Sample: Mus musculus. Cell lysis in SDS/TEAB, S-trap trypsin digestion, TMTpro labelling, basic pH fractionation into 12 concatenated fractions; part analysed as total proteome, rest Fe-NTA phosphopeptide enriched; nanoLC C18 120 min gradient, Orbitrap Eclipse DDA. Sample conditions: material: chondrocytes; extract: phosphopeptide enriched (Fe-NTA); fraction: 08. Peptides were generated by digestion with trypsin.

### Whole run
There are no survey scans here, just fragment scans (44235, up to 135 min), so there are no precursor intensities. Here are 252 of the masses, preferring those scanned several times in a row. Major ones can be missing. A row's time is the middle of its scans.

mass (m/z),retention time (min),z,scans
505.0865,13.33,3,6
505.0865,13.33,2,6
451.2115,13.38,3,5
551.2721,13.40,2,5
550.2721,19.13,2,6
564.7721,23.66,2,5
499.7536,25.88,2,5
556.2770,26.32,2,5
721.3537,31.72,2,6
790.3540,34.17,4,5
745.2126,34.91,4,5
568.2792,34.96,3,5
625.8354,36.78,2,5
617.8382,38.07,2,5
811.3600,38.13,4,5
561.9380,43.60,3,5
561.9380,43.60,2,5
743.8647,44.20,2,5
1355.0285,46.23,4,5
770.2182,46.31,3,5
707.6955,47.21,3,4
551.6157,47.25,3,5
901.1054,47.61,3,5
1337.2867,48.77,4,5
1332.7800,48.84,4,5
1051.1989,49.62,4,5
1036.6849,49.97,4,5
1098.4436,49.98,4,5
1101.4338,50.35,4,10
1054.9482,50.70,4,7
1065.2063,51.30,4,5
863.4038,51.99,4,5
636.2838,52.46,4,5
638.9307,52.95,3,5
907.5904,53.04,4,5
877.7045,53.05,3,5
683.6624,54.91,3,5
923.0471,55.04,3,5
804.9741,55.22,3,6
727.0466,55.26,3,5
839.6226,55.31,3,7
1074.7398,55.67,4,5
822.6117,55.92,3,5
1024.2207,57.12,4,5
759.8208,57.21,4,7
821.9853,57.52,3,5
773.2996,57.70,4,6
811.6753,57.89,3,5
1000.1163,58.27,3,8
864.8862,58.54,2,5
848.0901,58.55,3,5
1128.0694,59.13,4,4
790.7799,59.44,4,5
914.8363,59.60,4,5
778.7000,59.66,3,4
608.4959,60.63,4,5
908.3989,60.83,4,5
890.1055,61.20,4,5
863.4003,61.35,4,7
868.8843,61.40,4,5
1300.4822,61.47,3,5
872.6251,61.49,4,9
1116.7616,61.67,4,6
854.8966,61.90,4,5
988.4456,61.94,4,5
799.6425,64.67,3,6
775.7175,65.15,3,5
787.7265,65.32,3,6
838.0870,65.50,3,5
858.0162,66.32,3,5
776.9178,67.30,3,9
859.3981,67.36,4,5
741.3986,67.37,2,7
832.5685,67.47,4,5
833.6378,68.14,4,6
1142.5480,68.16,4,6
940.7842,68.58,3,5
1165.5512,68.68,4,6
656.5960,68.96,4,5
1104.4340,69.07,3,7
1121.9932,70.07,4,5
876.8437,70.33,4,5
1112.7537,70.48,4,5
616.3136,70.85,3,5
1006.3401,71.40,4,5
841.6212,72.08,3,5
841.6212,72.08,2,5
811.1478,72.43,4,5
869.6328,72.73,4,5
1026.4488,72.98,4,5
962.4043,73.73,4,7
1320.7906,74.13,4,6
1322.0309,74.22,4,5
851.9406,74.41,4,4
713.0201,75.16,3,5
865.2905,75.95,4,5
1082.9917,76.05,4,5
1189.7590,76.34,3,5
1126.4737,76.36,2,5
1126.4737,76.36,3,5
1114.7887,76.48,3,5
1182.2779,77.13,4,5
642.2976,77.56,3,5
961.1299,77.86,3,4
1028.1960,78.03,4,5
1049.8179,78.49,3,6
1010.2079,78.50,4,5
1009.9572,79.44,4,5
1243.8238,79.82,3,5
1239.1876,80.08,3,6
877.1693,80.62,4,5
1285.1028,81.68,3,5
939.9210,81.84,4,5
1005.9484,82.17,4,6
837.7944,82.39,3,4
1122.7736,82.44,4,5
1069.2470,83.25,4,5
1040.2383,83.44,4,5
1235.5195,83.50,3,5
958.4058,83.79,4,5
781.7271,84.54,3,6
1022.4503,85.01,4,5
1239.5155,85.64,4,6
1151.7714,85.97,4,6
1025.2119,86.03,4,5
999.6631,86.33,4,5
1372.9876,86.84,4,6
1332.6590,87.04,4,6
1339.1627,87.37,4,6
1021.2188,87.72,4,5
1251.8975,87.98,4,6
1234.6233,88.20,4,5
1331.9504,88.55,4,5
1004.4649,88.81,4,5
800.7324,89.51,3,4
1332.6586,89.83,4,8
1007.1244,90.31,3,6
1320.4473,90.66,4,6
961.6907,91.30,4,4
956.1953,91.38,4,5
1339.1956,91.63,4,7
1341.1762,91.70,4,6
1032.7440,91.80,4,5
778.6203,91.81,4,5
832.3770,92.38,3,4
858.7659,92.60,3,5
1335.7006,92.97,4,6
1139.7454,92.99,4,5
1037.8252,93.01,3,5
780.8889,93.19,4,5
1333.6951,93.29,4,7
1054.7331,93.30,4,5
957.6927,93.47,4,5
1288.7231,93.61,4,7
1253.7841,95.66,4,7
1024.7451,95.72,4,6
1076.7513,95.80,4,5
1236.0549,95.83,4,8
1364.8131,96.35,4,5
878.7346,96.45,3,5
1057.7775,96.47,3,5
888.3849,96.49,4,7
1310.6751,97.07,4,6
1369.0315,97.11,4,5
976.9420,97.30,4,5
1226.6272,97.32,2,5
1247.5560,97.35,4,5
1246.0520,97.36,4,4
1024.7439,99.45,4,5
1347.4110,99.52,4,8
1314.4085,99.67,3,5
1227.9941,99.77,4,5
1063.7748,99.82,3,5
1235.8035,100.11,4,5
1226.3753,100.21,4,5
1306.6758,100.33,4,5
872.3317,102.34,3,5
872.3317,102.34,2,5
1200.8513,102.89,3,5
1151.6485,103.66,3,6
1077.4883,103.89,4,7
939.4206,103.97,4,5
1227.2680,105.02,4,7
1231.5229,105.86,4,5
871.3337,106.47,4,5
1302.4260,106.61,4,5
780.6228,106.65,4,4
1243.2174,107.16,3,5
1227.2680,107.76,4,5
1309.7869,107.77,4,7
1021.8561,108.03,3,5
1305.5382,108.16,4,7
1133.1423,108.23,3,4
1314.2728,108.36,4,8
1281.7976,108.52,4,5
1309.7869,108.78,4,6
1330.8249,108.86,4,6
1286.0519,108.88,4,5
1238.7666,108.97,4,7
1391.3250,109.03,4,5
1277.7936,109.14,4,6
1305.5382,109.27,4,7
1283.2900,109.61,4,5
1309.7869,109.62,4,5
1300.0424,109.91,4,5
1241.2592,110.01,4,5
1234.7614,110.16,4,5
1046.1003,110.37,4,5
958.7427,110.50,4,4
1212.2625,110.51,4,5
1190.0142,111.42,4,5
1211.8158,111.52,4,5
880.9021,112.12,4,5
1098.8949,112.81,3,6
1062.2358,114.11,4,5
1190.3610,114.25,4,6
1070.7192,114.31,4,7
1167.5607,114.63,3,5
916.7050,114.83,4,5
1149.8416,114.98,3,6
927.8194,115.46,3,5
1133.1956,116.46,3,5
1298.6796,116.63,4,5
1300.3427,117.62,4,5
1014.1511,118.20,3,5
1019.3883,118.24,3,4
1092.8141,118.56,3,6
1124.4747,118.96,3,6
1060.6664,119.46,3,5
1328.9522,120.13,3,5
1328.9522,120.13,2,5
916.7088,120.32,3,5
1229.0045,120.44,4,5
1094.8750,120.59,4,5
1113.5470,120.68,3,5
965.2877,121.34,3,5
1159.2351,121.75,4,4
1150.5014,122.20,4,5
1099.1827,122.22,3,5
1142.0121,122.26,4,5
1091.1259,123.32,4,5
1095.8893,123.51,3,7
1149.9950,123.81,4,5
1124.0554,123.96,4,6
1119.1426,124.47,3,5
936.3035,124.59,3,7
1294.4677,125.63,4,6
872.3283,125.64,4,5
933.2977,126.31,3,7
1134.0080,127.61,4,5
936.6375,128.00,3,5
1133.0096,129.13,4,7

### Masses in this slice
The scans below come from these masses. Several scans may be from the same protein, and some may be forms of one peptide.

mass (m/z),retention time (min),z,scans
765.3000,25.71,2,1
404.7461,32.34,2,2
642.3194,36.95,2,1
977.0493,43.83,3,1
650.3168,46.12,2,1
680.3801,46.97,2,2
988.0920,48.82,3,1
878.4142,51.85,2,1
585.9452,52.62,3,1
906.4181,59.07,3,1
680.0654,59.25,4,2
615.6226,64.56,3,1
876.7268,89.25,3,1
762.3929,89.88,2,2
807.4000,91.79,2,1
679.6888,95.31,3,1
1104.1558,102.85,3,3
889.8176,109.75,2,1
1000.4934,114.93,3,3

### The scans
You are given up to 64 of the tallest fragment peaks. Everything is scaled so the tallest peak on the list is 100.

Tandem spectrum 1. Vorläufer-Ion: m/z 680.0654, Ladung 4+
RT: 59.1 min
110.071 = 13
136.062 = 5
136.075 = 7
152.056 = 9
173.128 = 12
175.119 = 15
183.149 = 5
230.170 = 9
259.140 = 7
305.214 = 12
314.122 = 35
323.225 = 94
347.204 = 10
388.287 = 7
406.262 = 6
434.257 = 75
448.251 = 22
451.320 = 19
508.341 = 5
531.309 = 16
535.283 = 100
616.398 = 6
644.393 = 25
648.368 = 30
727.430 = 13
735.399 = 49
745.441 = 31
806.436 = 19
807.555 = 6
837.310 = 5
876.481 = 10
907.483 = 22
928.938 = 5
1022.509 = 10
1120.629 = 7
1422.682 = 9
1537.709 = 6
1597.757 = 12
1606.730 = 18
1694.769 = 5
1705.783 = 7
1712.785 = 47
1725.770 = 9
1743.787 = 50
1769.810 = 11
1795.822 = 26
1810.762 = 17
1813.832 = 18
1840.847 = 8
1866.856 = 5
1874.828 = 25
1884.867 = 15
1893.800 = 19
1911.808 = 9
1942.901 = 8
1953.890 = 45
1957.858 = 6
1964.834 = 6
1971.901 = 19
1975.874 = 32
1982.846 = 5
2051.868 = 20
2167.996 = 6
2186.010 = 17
Ions assigned:
175.119	y1
347.204	y3
448.251	y4
535.283	y5
648.368	y6
735.399	y7
806.436	y8
907.483	y9
1022.509	y10
1422.682	y13
1537.709	y14
434.257	b1
531.309	b2
644.393	b3
745.441	b4
876.481	b5
1810.762	b12
1911.808	b13
1982.846	b14
259.140	y2-NH3
1606.730	y15-H3PO4
1743.787	y16-H3PO4
1874.828	y17-H3PO4
1975.874	y18-H3PO4
2186.010	y20-H3PO4
727.430	b4-H2O
1597.757	b11-H3PO4
1712.785	b12-H3PO4
1813.832	b13-H3PO4
1893.800	b13-H2O
1884.867	b14-H3PO4
1964.834	b14-H2O
1971.901	b15-H3PO4
2051.868	b15-H2O
406.262	a1
616.398	a3
110.071	imm H
305.214	whole tag
Peptide matches:
#1 (tmtpro)-EPLTMHS(ph)DREDDTASISTATR (confident, 99%)
Source protein: Kin of IRRE-like protein 1 (Kirrel1, Q80W68)

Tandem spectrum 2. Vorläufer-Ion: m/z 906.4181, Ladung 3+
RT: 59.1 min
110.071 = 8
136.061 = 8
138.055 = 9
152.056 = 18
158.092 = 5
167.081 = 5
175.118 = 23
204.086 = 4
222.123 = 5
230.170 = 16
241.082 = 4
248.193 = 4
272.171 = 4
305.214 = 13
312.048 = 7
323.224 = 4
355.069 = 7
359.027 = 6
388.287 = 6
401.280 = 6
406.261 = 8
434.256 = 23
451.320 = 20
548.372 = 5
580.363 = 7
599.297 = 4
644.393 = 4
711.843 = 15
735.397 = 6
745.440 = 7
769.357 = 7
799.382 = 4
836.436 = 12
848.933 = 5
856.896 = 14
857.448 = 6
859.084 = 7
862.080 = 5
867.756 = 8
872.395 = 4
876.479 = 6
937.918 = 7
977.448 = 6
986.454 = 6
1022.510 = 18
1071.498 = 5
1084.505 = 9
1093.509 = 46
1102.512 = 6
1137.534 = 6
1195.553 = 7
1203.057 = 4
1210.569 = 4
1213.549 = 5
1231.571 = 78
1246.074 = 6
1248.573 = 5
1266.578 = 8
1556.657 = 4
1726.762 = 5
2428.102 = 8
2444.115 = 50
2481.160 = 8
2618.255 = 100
The same neutral mass as scan 1, at another charge and at about the same time. Shared peaks include scan 1's b1, b3, b4, b5, y1, y7 and y10.
Ions assigned:
175.118	y1
735.397	y7
1022.510	y10
1137.534	y11
1266.578	y12
711.843	y13(2+)
769.357	y14(2+)
434.256	b1
644.393	b3
745.440	b4
876.479	b5
158.092	y1-NH3
1248.573	y12-H2O
872.395	y16-H3PO4(2+)
937.918	y17-H3PO4(2+)
1093.509	y20-H3PO4(2+)
599.297	b8-H3PO4(2+)
799.382	b11-H3PO4(2+)
856.896	b12-H3PO4(2+)
986.454	b15-H3PO4(2+)
406.261	a1
110.071	imm H
305.214	whole tag
Peptide matches:
#1 (tmtpro)-EPLTMHS(ph)DREDDTASISTATR (confident, 99%)
Source protein: Kin of IRRE-like protein 1 (Kirrel1, Q80W68)

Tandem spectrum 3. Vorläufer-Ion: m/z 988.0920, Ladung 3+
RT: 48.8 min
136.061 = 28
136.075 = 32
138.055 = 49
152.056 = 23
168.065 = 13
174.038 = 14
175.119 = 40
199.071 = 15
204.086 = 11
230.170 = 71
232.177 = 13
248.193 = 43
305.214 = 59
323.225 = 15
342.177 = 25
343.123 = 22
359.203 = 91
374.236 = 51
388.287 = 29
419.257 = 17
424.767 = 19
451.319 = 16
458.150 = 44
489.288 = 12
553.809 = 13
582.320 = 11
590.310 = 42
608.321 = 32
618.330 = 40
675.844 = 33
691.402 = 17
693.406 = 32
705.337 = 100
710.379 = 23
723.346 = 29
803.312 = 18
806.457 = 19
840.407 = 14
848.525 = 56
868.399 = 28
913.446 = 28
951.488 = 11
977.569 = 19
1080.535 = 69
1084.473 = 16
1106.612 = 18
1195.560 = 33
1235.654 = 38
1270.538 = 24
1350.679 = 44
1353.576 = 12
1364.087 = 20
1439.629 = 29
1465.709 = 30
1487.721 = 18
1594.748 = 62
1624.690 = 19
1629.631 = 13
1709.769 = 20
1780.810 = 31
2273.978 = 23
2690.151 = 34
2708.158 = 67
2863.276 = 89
Ions assigned:
175.119	y1
359.203	y3
848.525	y5
424.767	y5(2+)
977.569	y6
489.288	y6(2+)
1106.612	y7
553.809	y7(2+)
1235.654	y8
618.330	y8(2+)
1350.679	y9
675.844	y9(2+)
1465.709	y10
1594.748	y11
1709.769	y12
1780.810	y13
803.312	b4
342.177	y3-NH3
590.310	b3-H3PO4
705.337	b4-H3PO4
868.399	b5-H3PO4
1084.473	b7-H3PO4
1270.538	b9-H3PO4
1629.631	b12-H3PO4
2690.151	b19-H3PO4
136.075	imm Y
305.214	whole tag
Peptide matches:
#1 (tmtpro)-S(ph)TDDYSEADEDDEEEGK(tmtpro)PSR (probable, 90%)
#2 (tmtpro)-ST(ph)DDYSEADEDDEEEGK(tmtpro)PSR (unlikely, 5%)
Source protein: Remodeling and spacing factor 1 (Rsf1, E9PWW9)

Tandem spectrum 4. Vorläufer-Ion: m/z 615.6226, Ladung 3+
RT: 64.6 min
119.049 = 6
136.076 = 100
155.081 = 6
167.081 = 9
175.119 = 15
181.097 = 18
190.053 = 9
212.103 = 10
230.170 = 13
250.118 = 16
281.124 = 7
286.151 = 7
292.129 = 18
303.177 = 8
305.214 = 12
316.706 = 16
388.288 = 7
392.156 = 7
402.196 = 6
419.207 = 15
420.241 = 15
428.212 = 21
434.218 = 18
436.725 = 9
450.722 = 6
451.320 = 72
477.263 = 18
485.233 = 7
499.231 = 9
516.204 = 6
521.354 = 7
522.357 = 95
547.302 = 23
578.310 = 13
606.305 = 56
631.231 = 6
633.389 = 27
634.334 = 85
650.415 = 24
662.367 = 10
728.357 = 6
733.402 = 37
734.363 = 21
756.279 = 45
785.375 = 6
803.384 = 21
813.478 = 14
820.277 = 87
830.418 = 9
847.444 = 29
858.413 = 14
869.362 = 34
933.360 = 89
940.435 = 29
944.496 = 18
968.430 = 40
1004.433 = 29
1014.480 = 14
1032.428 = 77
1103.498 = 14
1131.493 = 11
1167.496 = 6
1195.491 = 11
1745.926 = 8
Ions assigned:
175.119	y1
303.177	y2
434.218	y3
547.302	y4
634.334	y5
733.402	y6
847.444	y7
944.496	y8
420.241	b1
477.263	b2
606.305	b3
734.363	b4
286.151	y2-NH3
830.418	y7-NH3
803.384	b5-H3PO4
1014.480	b7-H3PO4
578.310	a3
305.214	whole tag
Peptide matches:
#1 (tmtpro)-DGEQS(ph)PNVSLMQR (confident, 99%)
Source protein: DDB1- and CUL4-associated factor 6 (Dcaf6, Q9DC22)

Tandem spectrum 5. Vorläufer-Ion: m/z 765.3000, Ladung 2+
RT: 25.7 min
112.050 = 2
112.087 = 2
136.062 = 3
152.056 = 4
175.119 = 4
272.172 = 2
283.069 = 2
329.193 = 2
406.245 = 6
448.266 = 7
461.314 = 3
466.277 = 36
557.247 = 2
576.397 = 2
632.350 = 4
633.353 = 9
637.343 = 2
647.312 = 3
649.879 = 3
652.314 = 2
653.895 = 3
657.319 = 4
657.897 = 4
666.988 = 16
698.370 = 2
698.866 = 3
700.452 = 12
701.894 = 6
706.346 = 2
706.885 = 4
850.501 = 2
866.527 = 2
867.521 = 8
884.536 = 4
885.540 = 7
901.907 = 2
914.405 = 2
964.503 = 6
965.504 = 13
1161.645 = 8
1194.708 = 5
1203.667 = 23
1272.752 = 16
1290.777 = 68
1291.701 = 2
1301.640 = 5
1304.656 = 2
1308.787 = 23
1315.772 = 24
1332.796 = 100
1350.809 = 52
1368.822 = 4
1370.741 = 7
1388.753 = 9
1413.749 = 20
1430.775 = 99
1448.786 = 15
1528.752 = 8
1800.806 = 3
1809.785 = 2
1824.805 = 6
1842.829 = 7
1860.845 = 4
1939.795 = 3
Ions assigned: none made
Peptide matches: no reliable match

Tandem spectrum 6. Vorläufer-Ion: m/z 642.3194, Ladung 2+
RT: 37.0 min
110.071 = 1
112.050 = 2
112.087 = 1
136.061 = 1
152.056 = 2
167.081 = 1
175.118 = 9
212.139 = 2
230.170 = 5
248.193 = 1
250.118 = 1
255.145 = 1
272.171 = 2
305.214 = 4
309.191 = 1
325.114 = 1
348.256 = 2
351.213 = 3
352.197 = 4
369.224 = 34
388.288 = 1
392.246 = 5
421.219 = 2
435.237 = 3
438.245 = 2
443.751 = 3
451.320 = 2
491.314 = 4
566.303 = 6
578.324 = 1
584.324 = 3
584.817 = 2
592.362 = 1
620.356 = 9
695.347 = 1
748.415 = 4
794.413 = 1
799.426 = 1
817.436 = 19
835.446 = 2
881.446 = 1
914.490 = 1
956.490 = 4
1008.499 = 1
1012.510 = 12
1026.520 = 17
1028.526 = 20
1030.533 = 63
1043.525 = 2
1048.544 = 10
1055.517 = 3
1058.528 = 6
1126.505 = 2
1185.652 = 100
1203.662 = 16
Ions assigned:
175.118	y1
272.171	y2
369.224	y3
392.246	b1
491.314	b2
620.356	b3
748.415	b4
255.145	y2-NH3
351.213	y3-H2O
352.197	y3-NH3
438.245	y4-H3PO4
566.303	y5-H3PO4
695.347	y6-H3PO4
794.413	y7-H3PO4
817.436	b5-H3PO4
914.490	b6-H3PO4
592.362	a3
112.087	imm R-NH3
305.214	whole tag
Peptide matches:
#1 (tmtpro)-SVEQS(ph)PPR (confident, 99%)
Source protein: Dapper homolog 3 (Dact3, Q0PHV7)

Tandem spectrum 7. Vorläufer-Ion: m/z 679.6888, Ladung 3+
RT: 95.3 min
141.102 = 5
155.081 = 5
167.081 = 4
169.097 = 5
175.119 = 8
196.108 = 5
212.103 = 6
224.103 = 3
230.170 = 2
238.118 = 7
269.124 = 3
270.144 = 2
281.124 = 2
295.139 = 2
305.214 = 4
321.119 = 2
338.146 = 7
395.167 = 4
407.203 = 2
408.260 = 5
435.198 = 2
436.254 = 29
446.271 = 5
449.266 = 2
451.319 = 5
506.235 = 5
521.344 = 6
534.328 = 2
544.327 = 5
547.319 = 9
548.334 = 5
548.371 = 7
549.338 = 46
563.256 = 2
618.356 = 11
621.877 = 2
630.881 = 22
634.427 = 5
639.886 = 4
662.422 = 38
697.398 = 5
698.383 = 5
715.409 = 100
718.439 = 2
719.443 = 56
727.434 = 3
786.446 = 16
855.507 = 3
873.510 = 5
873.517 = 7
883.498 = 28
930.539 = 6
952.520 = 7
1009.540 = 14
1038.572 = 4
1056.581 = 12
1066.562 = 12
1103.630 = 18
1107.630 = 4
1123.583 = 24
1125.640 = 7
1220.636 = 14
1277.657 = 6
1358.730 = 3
Ions assigned:
175.119	y1
446.271	y4
547.319	y5
618.356	y6
715.409	y7
786.446	y8
883.498	y9
436.254	b1
549.338	b2
662.422	b3
719.443	b4
873.517	b6
930.539	b7
697.398	y7-H2O
698.383	y7-NH3
952.520	y10-H3PO4
1009.540	y11-H3PO4
1066.562	y12-H3PO4
1123.583	y13-H3PO4
1220.636	y14-H3PO4
1277.657	y15-H3PO4
855.507	b6-H2O
1056.581	b9-H3PO4
408.260	a1
521.344	a2
634.427	a3
141.102	int. PA-CO
155.081	int. GP
169.097	int. PA
212.103	int. GPG
269.124	int. GPGG
270.144	int. PAT
305.214	whole tag
Peptide matches:
#1 (tmtpro)-MLLGPGGGS(ph)PAPATSLAR (confident, 99%)
Source protein: Coiled-coil domain-containing protein 137 (Ccdc137, Q8R0K4)

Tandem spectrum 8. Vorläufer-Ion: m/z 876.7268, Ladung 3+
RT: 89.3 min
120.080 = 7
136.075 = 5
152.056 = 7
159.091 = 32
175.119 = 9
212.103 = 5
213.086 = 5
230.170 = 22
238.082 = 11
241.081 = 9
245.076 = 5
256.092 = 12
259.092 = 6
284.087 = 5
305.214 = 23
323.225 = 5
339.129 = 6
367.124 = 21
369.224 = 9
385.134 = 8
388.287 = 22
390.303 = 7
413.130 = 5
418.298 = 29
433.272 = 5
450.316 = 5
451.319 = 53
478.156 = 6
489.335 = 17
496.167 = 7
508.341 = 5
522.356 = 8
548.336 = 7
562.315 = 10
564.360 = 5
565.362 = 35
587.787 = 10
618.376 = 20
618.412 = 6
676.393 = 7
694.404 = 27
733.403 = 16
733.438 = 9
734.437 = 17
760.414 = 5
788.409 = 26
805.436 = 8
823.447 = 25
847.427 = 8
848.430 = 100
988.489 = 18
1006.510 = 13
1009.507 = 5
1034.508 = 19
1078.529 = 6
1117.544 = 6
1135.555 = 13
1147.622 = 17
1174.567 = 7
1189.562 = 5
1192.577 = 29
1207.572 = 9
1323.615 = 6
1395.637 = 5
Ions assigned:
451.319	y1
565.362	y2
694.404	y3
823.447	y4
1009.507	y6
418.298	b1
489.335	b2
618.376	b3
733.403	b4
848.430	b5
1034.508	b6
1135.555	b7
1192.577	b8
1323.615	b9
548.336	y2-NH3
676.393	y3-H2O
805.436	y4-H2O
1078.529	y7-H3PO4
1207.572	y8-H3PO4
1395.637	y10-H3PO4
1117.544	b7-H2O
1174.567	b8-H2O
390.303	a1
1006.510	a6
241.081	int. EE-H2O
245.076	int. ED
259.092	int. EE
159.091	imm W
305.214	whole tag
Peptide matches:
#1 (tmtpro)-LAEDDWTGMES(ph)GEEENK(tmtpro) (confident, 99%)
Source protein: Snurportin-1 (Snupn, Q80W37)

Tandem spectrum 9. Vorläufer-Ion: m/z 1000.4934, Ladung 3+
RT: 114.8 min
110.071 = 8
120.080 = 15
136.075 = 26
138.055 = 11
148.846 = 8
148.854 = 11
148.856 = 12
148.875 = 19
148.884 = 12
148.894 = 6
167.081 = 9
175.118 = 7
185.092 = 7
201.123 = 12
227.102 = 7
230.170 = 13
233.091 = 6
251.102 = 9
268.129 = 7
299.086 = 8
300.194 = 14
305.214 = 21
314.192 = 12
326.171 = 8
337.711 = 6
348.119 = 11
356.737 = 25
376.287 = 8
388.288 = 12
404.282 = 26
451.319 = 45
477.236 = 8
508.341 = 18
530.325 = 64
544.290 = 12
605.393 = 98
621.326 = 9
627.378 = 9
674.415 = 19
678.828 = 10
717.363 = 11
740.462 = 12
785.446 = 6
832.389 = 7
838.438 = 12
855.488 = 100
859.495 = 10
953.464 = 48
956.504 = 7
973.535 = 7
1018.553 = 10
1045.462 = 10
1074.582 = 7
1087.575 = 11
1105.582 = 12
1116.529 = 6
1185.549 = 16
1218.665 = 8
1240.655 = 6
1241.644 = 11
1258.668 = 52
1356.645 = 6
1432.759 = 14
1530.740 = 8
Ions assigned:
451.319	y1
508.341	y2
605.393	y3
1356.645	y10
678.828	y10(2+)
404.282	b1
838.438	b5
953.464	b6
1116.529	b7
1530.740	b11
674.415	y4-H3PO4
337.711	y4-H3PO4(2+)
859.495	y6-H3PO4
973.535	y7-H3PO4
1074.582	y8-H3PO4
1258.668	y10-H3PO4
530.325	b3-H3PO4
627.378	b4-H3PO4
740.462	b5-H3PO4
855.488	b6-H3PO4
1018.553	b7-H3PO4
1105.582	b8-H3PO4
1185.549	b8-H2O
1218.665	b9-H3PO4
1432.759	b11-H3PO4
376.287	a1
167.081	int. PS-H2O
185.092	int. PS
201.123	int. SL
233.091	int. YS-H2O
251.102	int. YS
326.171	int. PLD
136.075	imm Y
305.214	whole tag
Peptide matches:
#1 (tmtpro)-VGS(ph)PLDYSLVDLPSTNGQS(ph)PGK(tmtpro) (confident, 99%)
Source protein: Remodeling and spacing factor 1 (Rsf1, E9PWW9)

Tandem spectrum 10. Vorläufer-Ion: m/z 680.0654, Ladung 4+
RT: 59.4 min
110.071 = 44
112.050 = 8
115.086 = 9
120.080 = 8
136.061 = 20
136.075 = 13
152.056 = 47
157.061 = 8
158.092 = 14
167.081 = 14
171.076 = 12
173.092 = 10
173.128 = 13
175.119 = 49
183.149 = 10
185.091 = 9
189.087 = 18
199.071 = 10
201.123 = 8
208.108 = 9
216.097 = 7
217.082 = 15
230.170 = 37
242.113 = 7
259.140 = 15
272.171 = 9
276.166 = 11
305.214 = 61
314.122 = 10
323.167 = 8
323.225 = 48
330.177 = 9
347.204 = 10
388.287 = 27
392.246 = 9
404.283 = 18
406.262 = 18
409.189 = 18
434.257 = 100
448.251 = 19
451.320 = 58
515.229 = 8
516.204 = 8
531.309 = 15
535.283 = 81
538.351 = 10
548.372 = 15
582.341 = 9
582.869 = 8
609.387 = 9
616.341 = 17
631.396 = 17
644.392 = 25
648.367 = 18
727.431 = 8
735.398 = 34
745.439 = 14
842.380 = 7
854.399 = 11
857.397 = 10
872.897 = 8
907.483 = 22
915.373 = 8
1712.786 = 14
The same precursor as scan 1 and at about the same time. Recurring here: that scan's b4, y1, y3, y4, y5, y6, y7 and y9.
Ions assigned:
175.119	y1
276.166	y2
347.204	y3
448.251	y4
535.283	y5
648.367	y6
735.398	y7
907.483	y9
434.257	b1
531.309	b2
644.392	b3
745.439	b4
158.092	y1-NH3
259.140	y2-NH3
330.177	y3-NH3
727.431	b4-H2O
1712.786	b12-H3PO4
406.262	a1
171.076	int. ST-H2O
173.092	int. TA
173.128	int. SI-CO
189.087	int. ST
199.071	int. DT-H2O
201.123	int. SI
217.082	int. DT
516.204	int. DRED
110.071	imm H
305.214	whole tag
Peptide matches:
#1 (tmtpro)-EPLTMHS(ph)DREDDTASISTATR (probable, 90%)
#2 (tmtpro)-EPLT(ph)MHSDREDDTASISTATR (unlikely, 5%)
Source protein: Kin of IRRE-like protein 1 (Kirrel1, Q80W68)

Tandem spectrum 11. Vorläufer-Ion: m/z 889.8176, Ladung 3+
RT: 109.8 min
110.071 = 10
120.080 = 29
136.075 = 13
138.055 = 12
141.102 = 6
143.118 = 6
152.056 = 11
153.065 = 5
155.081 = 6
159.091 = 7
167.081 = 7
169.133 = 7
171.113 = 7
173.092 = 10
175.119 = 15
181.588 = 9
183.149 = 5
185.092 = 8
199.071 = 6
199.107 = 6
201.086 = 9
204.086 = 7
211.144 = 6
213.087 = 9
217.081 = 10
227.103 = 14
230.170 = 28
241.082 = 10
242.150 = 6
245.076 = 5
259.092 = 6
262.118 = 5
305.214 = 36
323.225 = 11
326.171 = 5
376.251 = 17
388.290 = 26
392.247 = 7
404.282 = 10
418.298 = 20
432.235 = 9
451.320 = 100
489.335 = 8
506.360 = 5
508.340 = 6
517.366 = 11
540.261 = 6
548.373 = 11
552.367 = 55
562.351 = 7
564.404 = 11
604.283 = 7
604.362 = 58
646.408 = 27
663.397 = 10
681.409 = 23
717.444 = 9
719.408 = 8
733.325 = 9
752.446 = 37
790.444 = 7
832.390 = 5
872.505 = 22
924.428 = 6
Ions assigned: none made
Peptide matches: unidentified

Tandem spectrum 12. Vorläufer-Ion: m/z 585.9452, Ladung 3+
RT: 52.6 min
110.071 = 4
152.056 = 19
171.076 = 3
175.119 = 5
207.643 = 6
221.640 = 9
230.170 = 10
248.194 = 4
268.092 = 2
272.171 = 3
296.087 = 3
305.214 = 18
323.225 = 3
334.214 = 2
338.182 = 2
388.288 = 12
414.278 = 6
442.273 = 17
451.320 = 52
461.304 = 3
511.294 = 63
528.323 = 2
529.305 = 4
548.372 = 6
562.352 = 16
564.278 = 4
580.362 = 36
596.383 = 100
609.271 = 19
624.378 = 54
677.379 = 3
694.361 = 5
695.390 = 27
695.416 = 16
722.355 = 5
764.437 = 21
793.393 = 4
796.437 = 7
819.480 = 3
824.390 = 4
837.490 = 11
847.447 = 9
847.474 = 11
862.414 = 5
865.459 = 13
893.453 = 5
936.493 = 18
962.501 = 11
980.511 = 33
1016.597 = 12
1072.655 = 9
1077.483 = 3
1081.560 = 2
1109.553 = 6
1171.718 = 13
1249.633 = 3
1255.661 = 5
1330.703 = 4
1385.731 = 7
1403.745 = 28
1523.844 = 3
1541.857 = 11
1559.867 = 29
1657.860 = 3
Ions assigned:
451.320	y1
580.362	y2
695.390	y3
796.437	y4
442.273	b1
221.640	b1(2+)
609.271	b2
722.355	b3
793.393	b4
562.352	y2-H2O
677.379	y3-H2O
865.459	y5-H3PO4
936.493	y6-H3PO4
511.294	b2-H3PO4
624.378	b3-H3PO4
695.416	b4-H3PO4
862.414	b5-H3PO4
414.278	a1
694.361	a3
110.071	imm H
305.214	whole tag
Peptide matches:
#1 (tmtpro)-HS(ph)LAS(ph)TDEK(tmtpro) (confident, 98%)
Source protein: Prolow-density lipoprotein receptor-related protein 1 (Lrp1, Q91ZX7)

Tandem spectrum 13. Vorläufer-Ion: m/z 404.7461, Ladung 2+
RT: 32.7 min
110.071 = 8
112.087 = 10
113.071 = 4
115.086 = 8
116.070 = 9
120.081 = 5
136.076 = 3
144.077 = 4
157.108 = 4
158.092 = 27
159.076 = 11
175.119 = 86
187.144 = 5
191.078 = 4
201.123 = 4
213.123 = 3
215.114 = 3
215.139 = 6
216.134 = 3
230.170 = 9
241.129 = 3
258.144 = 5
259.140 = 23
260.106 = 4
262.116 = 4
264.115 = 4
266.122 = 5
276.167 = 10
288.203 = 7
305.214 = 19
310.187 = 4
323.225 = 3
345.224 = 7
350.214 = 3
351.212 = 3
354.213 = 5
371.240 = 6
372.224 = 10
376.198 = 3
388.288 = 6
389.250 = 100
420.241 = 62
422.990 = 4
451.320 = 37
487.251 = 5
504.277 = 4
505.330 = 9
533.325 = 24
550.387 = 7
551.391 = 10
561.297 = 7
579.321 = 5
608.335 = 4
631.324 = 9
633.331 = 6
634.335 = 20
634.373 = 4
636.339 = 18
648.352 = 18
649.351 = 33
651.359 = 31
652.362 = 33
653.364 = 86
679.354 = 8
Ions assigned: none made
Peptide matches: no confident match

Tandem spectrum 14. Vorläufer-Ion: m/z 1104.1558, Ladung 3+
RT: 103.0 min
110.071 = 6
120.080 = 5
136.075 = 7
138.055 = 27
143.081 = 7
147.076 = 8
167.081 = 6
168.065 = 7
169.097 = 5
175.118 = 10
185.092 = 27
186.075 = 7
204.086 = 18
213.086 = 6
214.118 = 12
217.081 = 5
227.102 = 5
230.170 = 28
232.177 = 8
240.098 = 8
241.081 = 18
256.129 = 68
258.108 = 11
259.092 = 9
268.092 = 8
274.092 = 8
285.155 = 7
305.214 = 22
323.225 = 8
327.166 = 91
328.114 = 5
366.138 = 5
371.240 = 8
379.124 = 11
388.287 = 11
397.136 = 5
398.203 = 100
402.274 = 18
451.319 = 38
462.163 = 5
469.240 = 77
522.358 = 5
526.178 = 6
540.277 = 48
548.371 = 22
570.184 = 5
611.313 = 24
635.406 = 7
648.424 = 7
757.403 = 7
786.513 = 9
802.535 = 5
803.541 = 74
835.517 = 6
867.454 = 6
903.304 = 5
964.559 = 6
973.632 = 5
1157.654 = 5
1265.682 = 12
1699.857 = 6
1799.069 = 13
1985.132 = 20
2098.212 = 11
Ions assigned:
451.319	y1
803.541	y4
402.274	y4(2+)
1265.682	y8
757.403	y10(2+)
1699.857	y12
185.092	b2
256.129	b3
327.166	b4
398.203	b5
469.240	b6
540.277	b7
611.313	b8
786.513	y4-NH3
167.081	b2-H2O
143.081	int. AA
213.086	int. DP
214.118	int. AAA
217.081	int. DT
285.155	int. AAAA
120.080	imm F
305.214	whole tag
Peptide matches:
#1 (ac)-AAAAAAAAAAGDS(ph)DSW(ox)DADTFSMEDPVRK(tmtpro) (possible, 50%)
#2 (ac)-AAAAAAAAAAGDS(ph)DSWDADTFSM(ox)EDPVRK(tmtpro) (unlikely, 10%)
#3 (ac)-AAAAAAAAAAGDSDSWDADTFS(ph)M(ox)EDPVRK(tmtpro) (unlikely, 10%)
#4 (ac)-AAAAAAAAAAGDSDS(ph)WDADTFSM(ox)EDPVRK(tmtpro) (unlikely, 10%)
Source protein: Eukaryotic translation initiation factor 3 subunit J-A (Eif3j1, Q3UGC7) (or a close relative)

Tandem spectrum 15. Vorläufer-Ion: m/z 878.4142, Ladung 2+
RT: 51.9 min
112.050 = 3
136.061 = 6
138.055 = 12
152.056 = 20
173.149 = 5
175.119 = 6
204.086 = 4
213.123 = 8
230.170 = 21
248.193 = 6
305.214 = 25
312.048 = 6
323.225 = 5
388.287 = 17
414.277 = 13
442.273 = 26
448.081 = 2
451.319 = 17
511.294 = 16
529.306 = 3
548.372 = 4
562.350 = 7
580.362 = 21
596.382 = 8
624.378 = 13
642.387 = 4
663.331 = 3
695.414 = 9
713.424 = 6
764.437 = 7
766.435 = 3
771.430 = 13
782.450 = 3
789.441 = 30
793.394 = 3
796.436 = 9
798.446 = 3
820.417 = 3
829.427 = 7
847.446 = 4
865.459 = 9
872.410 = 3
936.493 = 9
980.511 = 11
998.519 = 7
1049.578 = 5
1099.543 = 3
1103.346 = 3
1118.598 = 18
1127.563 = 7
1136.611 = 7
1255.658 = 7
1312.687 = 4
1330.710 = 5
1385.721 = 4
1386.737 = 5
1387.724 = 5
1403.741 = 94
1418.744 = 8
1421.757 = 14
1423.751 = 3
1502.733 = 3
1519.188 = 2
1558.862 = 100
Same neutral mass as scan 12, in a different charge state. Recurring here: scan 12's b1, b4, y1, y2 and y4.
Ions assigned:
451.319	y1
580.362	y2
796.436	y4
442.273	b1
793.394	b4
562.350	y2-H2O
865.459	y5-H3PO4
936.493	y6-H3PO4
1049.578	y7-H3PO4
511.294	b2-H3PO4
624.378	b3-H3PO4
695.414	b4-H3PO4
414.277	a1
829.427	parent-H3PO4(2+)
305.214	whole tag
Peptide matches:
#1 (tmtpro)-HS(ph)LAS(ph)TDEK(tmtpro) (probable, 85%)
#2 (tmtpro)-HS(ph)LAST(ph)DEK(tmtpro) (unlikely, 15%)
Source protein: Prolow-density lipoprotein receptor-related protein 1 (Lrp1, Q91ZX7)

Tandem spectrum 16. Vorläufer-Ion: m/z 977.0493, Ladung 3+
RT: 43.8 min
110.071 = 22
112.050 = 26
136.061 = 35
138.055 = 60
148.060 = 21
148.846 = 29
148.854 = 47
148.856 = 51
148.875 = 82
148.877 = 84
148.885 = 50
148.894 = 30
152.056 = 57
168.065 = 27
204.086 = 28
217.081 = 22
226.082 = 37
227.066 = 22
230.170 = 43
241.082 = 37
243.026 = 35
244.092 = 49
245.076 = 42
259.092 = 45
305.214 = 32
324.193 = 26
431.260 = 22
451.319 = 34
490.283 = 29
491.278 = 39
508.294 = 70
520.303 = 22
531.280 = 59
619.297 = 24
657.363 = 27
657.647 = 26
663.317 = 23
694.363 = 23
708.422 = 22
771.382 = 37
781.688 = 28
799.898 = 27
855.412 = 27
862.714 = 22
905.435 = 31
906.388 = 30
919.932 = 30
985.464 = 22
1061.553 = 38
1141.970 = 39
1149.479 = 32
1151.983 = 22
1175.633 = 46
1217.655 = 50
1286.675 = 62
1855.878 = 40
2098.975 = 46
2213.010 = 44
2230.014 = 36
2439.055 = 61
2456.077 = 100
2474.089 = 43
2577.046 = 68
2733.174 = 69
Ions assigned:
148.060	y1
491.278	b2
324.193	b3(2+)
1061.553	b7
531.280	b7(2+)
1217.655	b8
259.092	y2-H2O
1286.675	b9-H3PO4
305.214	whole tag
Peptide matches:
#1 (tmtpro)-ADRLEGDRS(ph)EGS(ph)GQENENEDEE (probable, 90%)
Source protein: DDB1- and CUL4-associated factor 6 (Dcaf6, Q9DC22)

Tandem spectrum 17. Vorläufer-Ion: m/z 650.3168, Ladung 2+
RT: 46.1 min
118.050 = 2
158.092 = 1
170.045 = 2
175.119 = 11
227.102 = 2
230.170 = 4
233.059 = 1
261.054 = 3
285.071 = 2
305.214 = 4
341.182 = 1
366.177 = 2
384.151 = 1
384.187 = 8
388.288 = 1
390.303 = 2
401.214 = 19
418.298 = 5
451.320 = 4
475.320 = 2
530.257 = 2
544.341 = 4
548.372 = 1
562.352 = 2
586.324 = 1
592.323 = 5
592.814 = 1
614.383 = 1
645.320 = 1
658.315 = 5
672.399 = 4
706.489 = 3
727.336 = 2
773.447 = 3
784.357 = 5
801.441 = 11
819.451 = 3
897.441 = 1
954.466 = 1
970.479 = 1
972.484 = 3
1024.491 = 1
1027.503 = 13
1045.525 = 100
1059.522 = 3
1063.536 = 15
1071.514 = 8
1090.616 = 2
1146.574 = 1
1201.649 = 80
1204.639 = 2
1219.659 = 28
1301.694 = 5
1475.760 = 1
Ions assigned:
175.119	y1
401.214	y3
530.257	y4
658.315	y5
418.298	b1
475.320	b2
158.092	y1-NH3
384.187	y3-NH3
727.336	y6-H3PO4
784.357	y7-H3PO4
544.341	b3-H3PO4
672.399	b4-H3PO4
801.441	b5-H3PO4
390.303	a1
305.214	whole tag
Peptide matches:
#1 (tmtpro)-LGS(ph)QEPER (confident, 99%)
Source protein: Remodeling and spacing factor 1 (Rsf1, E9PWW9)

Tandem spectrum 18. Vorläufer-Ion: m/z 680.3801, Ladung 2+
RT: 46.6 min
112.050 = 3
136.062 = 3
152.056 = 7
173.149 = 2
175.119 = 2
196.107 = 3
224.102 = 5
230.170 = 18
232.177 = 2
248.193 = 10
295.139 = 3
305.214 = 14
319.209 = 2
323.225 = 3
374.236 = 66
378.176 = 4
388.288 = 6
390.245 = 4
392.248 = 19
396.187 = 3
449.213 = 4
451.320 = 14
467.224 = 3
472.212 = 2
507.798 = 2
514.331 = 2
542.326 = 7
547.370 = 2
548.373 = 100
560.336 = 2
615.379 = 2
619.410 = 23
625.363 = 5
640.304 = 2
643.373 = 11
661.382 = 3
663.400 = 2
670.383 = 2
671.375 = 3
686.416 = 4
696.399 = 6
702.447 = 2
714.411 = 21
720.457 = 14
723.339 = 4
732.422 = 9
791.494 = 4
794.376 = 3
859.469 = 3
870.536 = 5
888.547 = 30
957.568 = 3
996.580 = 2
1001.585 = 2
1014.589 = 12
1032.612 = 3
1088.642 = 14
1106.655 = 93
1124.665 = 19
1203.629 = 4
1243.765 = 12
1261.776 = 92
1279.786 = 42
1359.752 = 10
Ions assigned:
451.320	y1
548.373	y2
619.410	y3
720.457	y4
791.494	y5
888.547	y6
472.212	b1
640.304	b3
702.447	y4-H2O
870.536	y6-H2O
542.326	b3-H3PO4
643.373	b4-H3PO4
723.339	b4-H2O
714.411	b5-H3PO4
794.376	b5-H2O
671.375	parent-H2O(2+)
1359.752	parent
305.214	whole tag
Peptide matches:
#1 (tmtpro)-S(ph)PATAPK(tmtpro) (confident, 99%)
Source protein: Rho GTPase-activating protein 1 (Arhgap1, Q5FWK3)

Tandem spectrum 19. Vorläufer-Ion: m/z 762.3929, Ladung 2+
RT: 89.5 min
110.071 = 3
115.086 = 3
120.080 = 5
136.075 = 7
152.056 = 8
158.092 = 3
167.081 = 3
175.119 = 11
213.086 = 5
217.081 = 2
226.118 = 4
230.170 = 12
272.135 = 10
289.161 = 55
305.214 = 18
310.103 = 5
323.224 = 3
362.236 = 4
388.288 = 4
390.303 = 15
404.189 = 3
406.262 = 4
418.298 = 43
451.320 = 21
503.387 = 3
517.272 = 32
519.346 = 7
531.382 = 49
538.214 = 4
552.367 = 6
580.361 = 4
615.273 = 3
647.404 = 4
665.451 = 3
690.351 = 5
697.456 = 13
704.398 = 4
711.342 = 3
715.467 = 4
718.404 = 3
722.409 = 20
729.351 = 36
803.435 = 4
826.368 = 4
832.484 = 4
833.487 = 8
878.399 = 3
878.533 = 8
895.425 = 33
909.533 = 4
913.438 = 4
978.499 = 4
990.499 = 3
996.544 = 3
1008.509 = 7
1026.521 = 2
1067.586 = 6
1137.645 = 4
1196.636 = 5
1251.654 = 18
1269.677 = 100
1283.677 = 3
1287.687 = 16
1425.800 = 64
Ions assigned:
175.119	y1
289.161	y2
404.189	y3
517.272	y4
729.351	y6
418.298	b1
531.382	b2
158.092	y1-NH3
272.135	y2-NH3
615.273	y5-NH3
711.342	y6-H2O
895.425	y8-H3PO4
1008.509	y9-H3PO4
697.456	b4-H3PO4
909.533	b6-H3PO4
1137.645	b8-H3PO4
390.303	a1
503.387	a2
213.086	int. PD
305.214	whole tag
Peptide matches:
#1 (tmtpro)-ILPS(ph)PDLDNR (confident, 99%)
Source protein: Terminal nucleotidyltransferase 4A (Tent4a, Q6PB75)

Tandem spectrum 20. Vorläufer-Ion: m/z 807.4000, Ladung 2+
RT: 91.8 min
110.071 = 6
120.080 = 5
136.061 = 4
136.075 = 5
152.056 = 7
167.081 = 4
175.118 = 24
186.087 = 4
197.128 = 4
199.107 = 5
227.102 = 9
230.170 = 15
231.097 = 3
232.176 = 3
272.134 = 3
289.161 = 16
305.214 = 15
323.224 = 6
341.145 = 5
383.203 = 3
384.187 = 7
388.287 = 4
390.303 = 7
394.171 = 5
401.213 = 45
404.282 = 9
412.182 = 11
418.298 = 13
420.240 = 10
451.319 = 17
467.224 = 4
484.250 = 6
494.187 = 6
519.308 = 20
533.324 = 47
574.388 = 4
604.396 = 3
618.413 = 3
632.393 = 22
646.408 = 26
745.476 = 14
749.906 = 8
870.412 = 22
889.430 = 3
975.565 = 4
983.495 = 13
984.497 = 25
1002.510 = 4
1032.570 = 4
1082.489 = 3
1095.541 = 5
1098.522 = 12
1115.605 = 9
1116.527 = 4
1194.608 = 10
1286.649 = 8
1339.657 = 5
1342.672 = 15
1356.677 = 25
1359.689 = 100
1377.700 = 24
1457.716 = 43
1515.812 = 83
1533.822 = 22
Ions assigned:
175.118	y1
401.213	y3
418.298	b1
533.324	b2
646.408	b3
1032.570	b7
383.203	y3-H2O
384.187	y3-NH3
484.250	y4-H3PO4
870.412	y8-H3PO4
983.495	y9-H3PO4
1098.522	y10-H3PO4
1115.605	b8-H3PO4
390.303	a1
618.413	a3
305.214	whole tag
Peptide matches:
#1 (tmtpro)-LDIPTGMT(ph)PER (confident, 99%)
Source protein: Kinesin-like protein KIF11 (Kif11, Q6P9P6)

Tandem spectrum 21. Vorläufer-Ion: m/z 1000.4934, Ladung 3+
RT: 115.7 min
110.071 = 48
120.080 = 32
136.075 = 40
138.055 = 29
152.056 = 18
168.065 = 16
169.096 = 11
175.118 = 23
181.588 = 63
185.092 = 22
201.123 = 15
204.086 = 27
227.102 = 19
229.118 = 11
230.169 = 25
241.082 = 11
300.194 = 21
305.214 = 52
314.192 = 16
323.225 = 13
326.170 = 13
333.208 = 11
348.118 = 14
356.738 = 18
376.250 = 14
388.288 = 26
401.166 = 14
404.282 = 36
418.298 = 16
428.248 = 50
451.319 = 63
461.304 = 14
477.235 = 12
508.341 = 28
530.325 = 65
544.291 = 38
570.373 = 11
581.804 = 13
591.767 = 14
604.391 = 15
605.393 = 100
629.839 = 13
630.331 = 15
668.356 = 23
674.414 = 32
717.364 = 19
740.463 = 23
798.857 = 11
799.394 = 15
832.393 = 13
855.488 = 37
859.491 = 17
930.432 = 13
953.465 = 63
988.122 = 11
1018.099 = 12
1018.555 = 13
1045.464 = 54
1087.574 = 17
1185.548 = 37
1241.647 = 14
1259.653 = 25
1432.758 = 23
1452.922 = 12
The same precursor as scan 9. Recurring here: scan 9's b1, b6, y1, y2 and y3.
Ions assigned:
451.319	y1
508.341	y2
605.393	y3
404.282	b1
461.304	b2
953.465	b6
674.414	y4-H3PO4
859.491	y6-H3PO4
629.839	y10-H3PO4(2+)
530.325	b3-H3PO4
740.463	b5-H3PO4
855.488	b6-H3PO4
1018.555	b7-H3PO4
1185.548	b8-H2O
1432.758	b11-H3PO4
326.170	int. PLD
136.075	imm Y
305.214	whole tag
Peptide matches:
#1 (tmtpro)-VGS(ph)PLDYSLVDLPSTNGQS(ph)PGK(tmtpro) (confident, 99%)
Source protein: Remodeling and spacing factor 1 (Rsf1, E9PWW9)

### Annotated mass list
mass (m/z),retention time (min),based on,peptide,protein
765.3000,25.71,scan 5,unknown,-
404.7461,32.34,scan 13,unknown,-
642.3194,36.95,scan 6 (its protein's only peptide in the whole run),(tmtpro)-SVEQS(ph)PPR,Dact3 (rests on one peptide)
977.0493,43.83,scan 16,(tmtpro)-ADRLEGDRS(ph)EGS(ph)GQENENEDEE,Dcaf6
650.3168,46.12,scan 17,(tmtpro)-LGS(ph)QEPER,Rsf1
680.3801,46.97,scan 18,(tmtpro)-S(ph)PATAPK(tmtpro),Arhgap1
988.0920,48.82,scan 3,(tmtpro)-S(ph)TDDYSEADEDDEEEGK(tmtpro)PSR (site uncertain),Rsf1
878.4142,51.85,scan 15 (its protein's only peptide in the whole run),(tmtpro)-HS(ph)LAS(ph)TDEK(tmtpro) (site uncertain),Lrp1 (rests on one peptide)
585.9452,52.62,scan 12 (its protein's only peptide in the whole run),(tmtpro)-HS(ph)LAS(ph)TDEK(tmtpro),Lrp1 (rests on one peptide)
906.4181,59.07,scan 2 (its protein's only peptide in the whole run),(tmtpro)-EPLTMHS(ph)DREDDTASISTATR,Kirrel1 (rests on one peptide)
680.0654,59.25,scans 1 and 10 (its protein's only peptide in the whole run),(tmtpro)-EPLTMHS(ph)DREDDTASISTATR,Kirrel1 (rests on one peptide)
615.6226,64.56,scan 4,(tmtpro)-DGEQS(ph)PNVSLMQR,Dcaf6
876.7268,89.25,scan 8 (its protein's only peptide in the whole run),(tmtpro)-LAEDDWTGMES(ph)GEEENK(tmtpro),Snupn (rests on one peptide)
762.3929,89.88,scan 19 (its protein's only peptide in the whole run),(tmtpro)-ILPS(ph)PDLDNR,Tent4a (rests on one peptide)
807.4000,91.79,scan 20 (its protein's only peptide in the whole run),(tmtpro)-LDIPTGMT(ph)PER,Kif11 (rests on one peptide)
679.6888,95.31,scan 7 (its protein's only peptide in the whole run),(tmtpro)-MLLGPGGGS(ph)PAPATSLAR,Ccdc137 (rests on one peptide)
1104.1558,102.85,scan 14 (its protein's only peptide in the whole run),(ac)-AAAAAAAAAAGDS(ph)DSW(ox)DADTFSMEDPVRK(tmtpro) (site uncertain),Eif3j1 (or a close relative) (rests on one peptide)
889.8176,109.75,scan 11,unknown,-
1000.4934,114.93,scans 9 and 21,(tmtpro)-VGS(ph)PLDYSLVDLPSTNGQS(ph)PGK(tmtpro),Rsf1

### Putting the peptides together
- Scans 3, 9, 17 and 21: 3 peptides of Remodeling and spacing factor 1 (Rsf1, E9PWW9). These scans cover residues 348-355, 1281-1300 and 1357-1378 of its 1441 residues.
- Scans 4 and 16: 2 peptides of DDB1- and CUL4-associated factor 6 (Dcaf6, Q9DC22). These scans cover residues 332-344 and 855-876 of its 876 residues.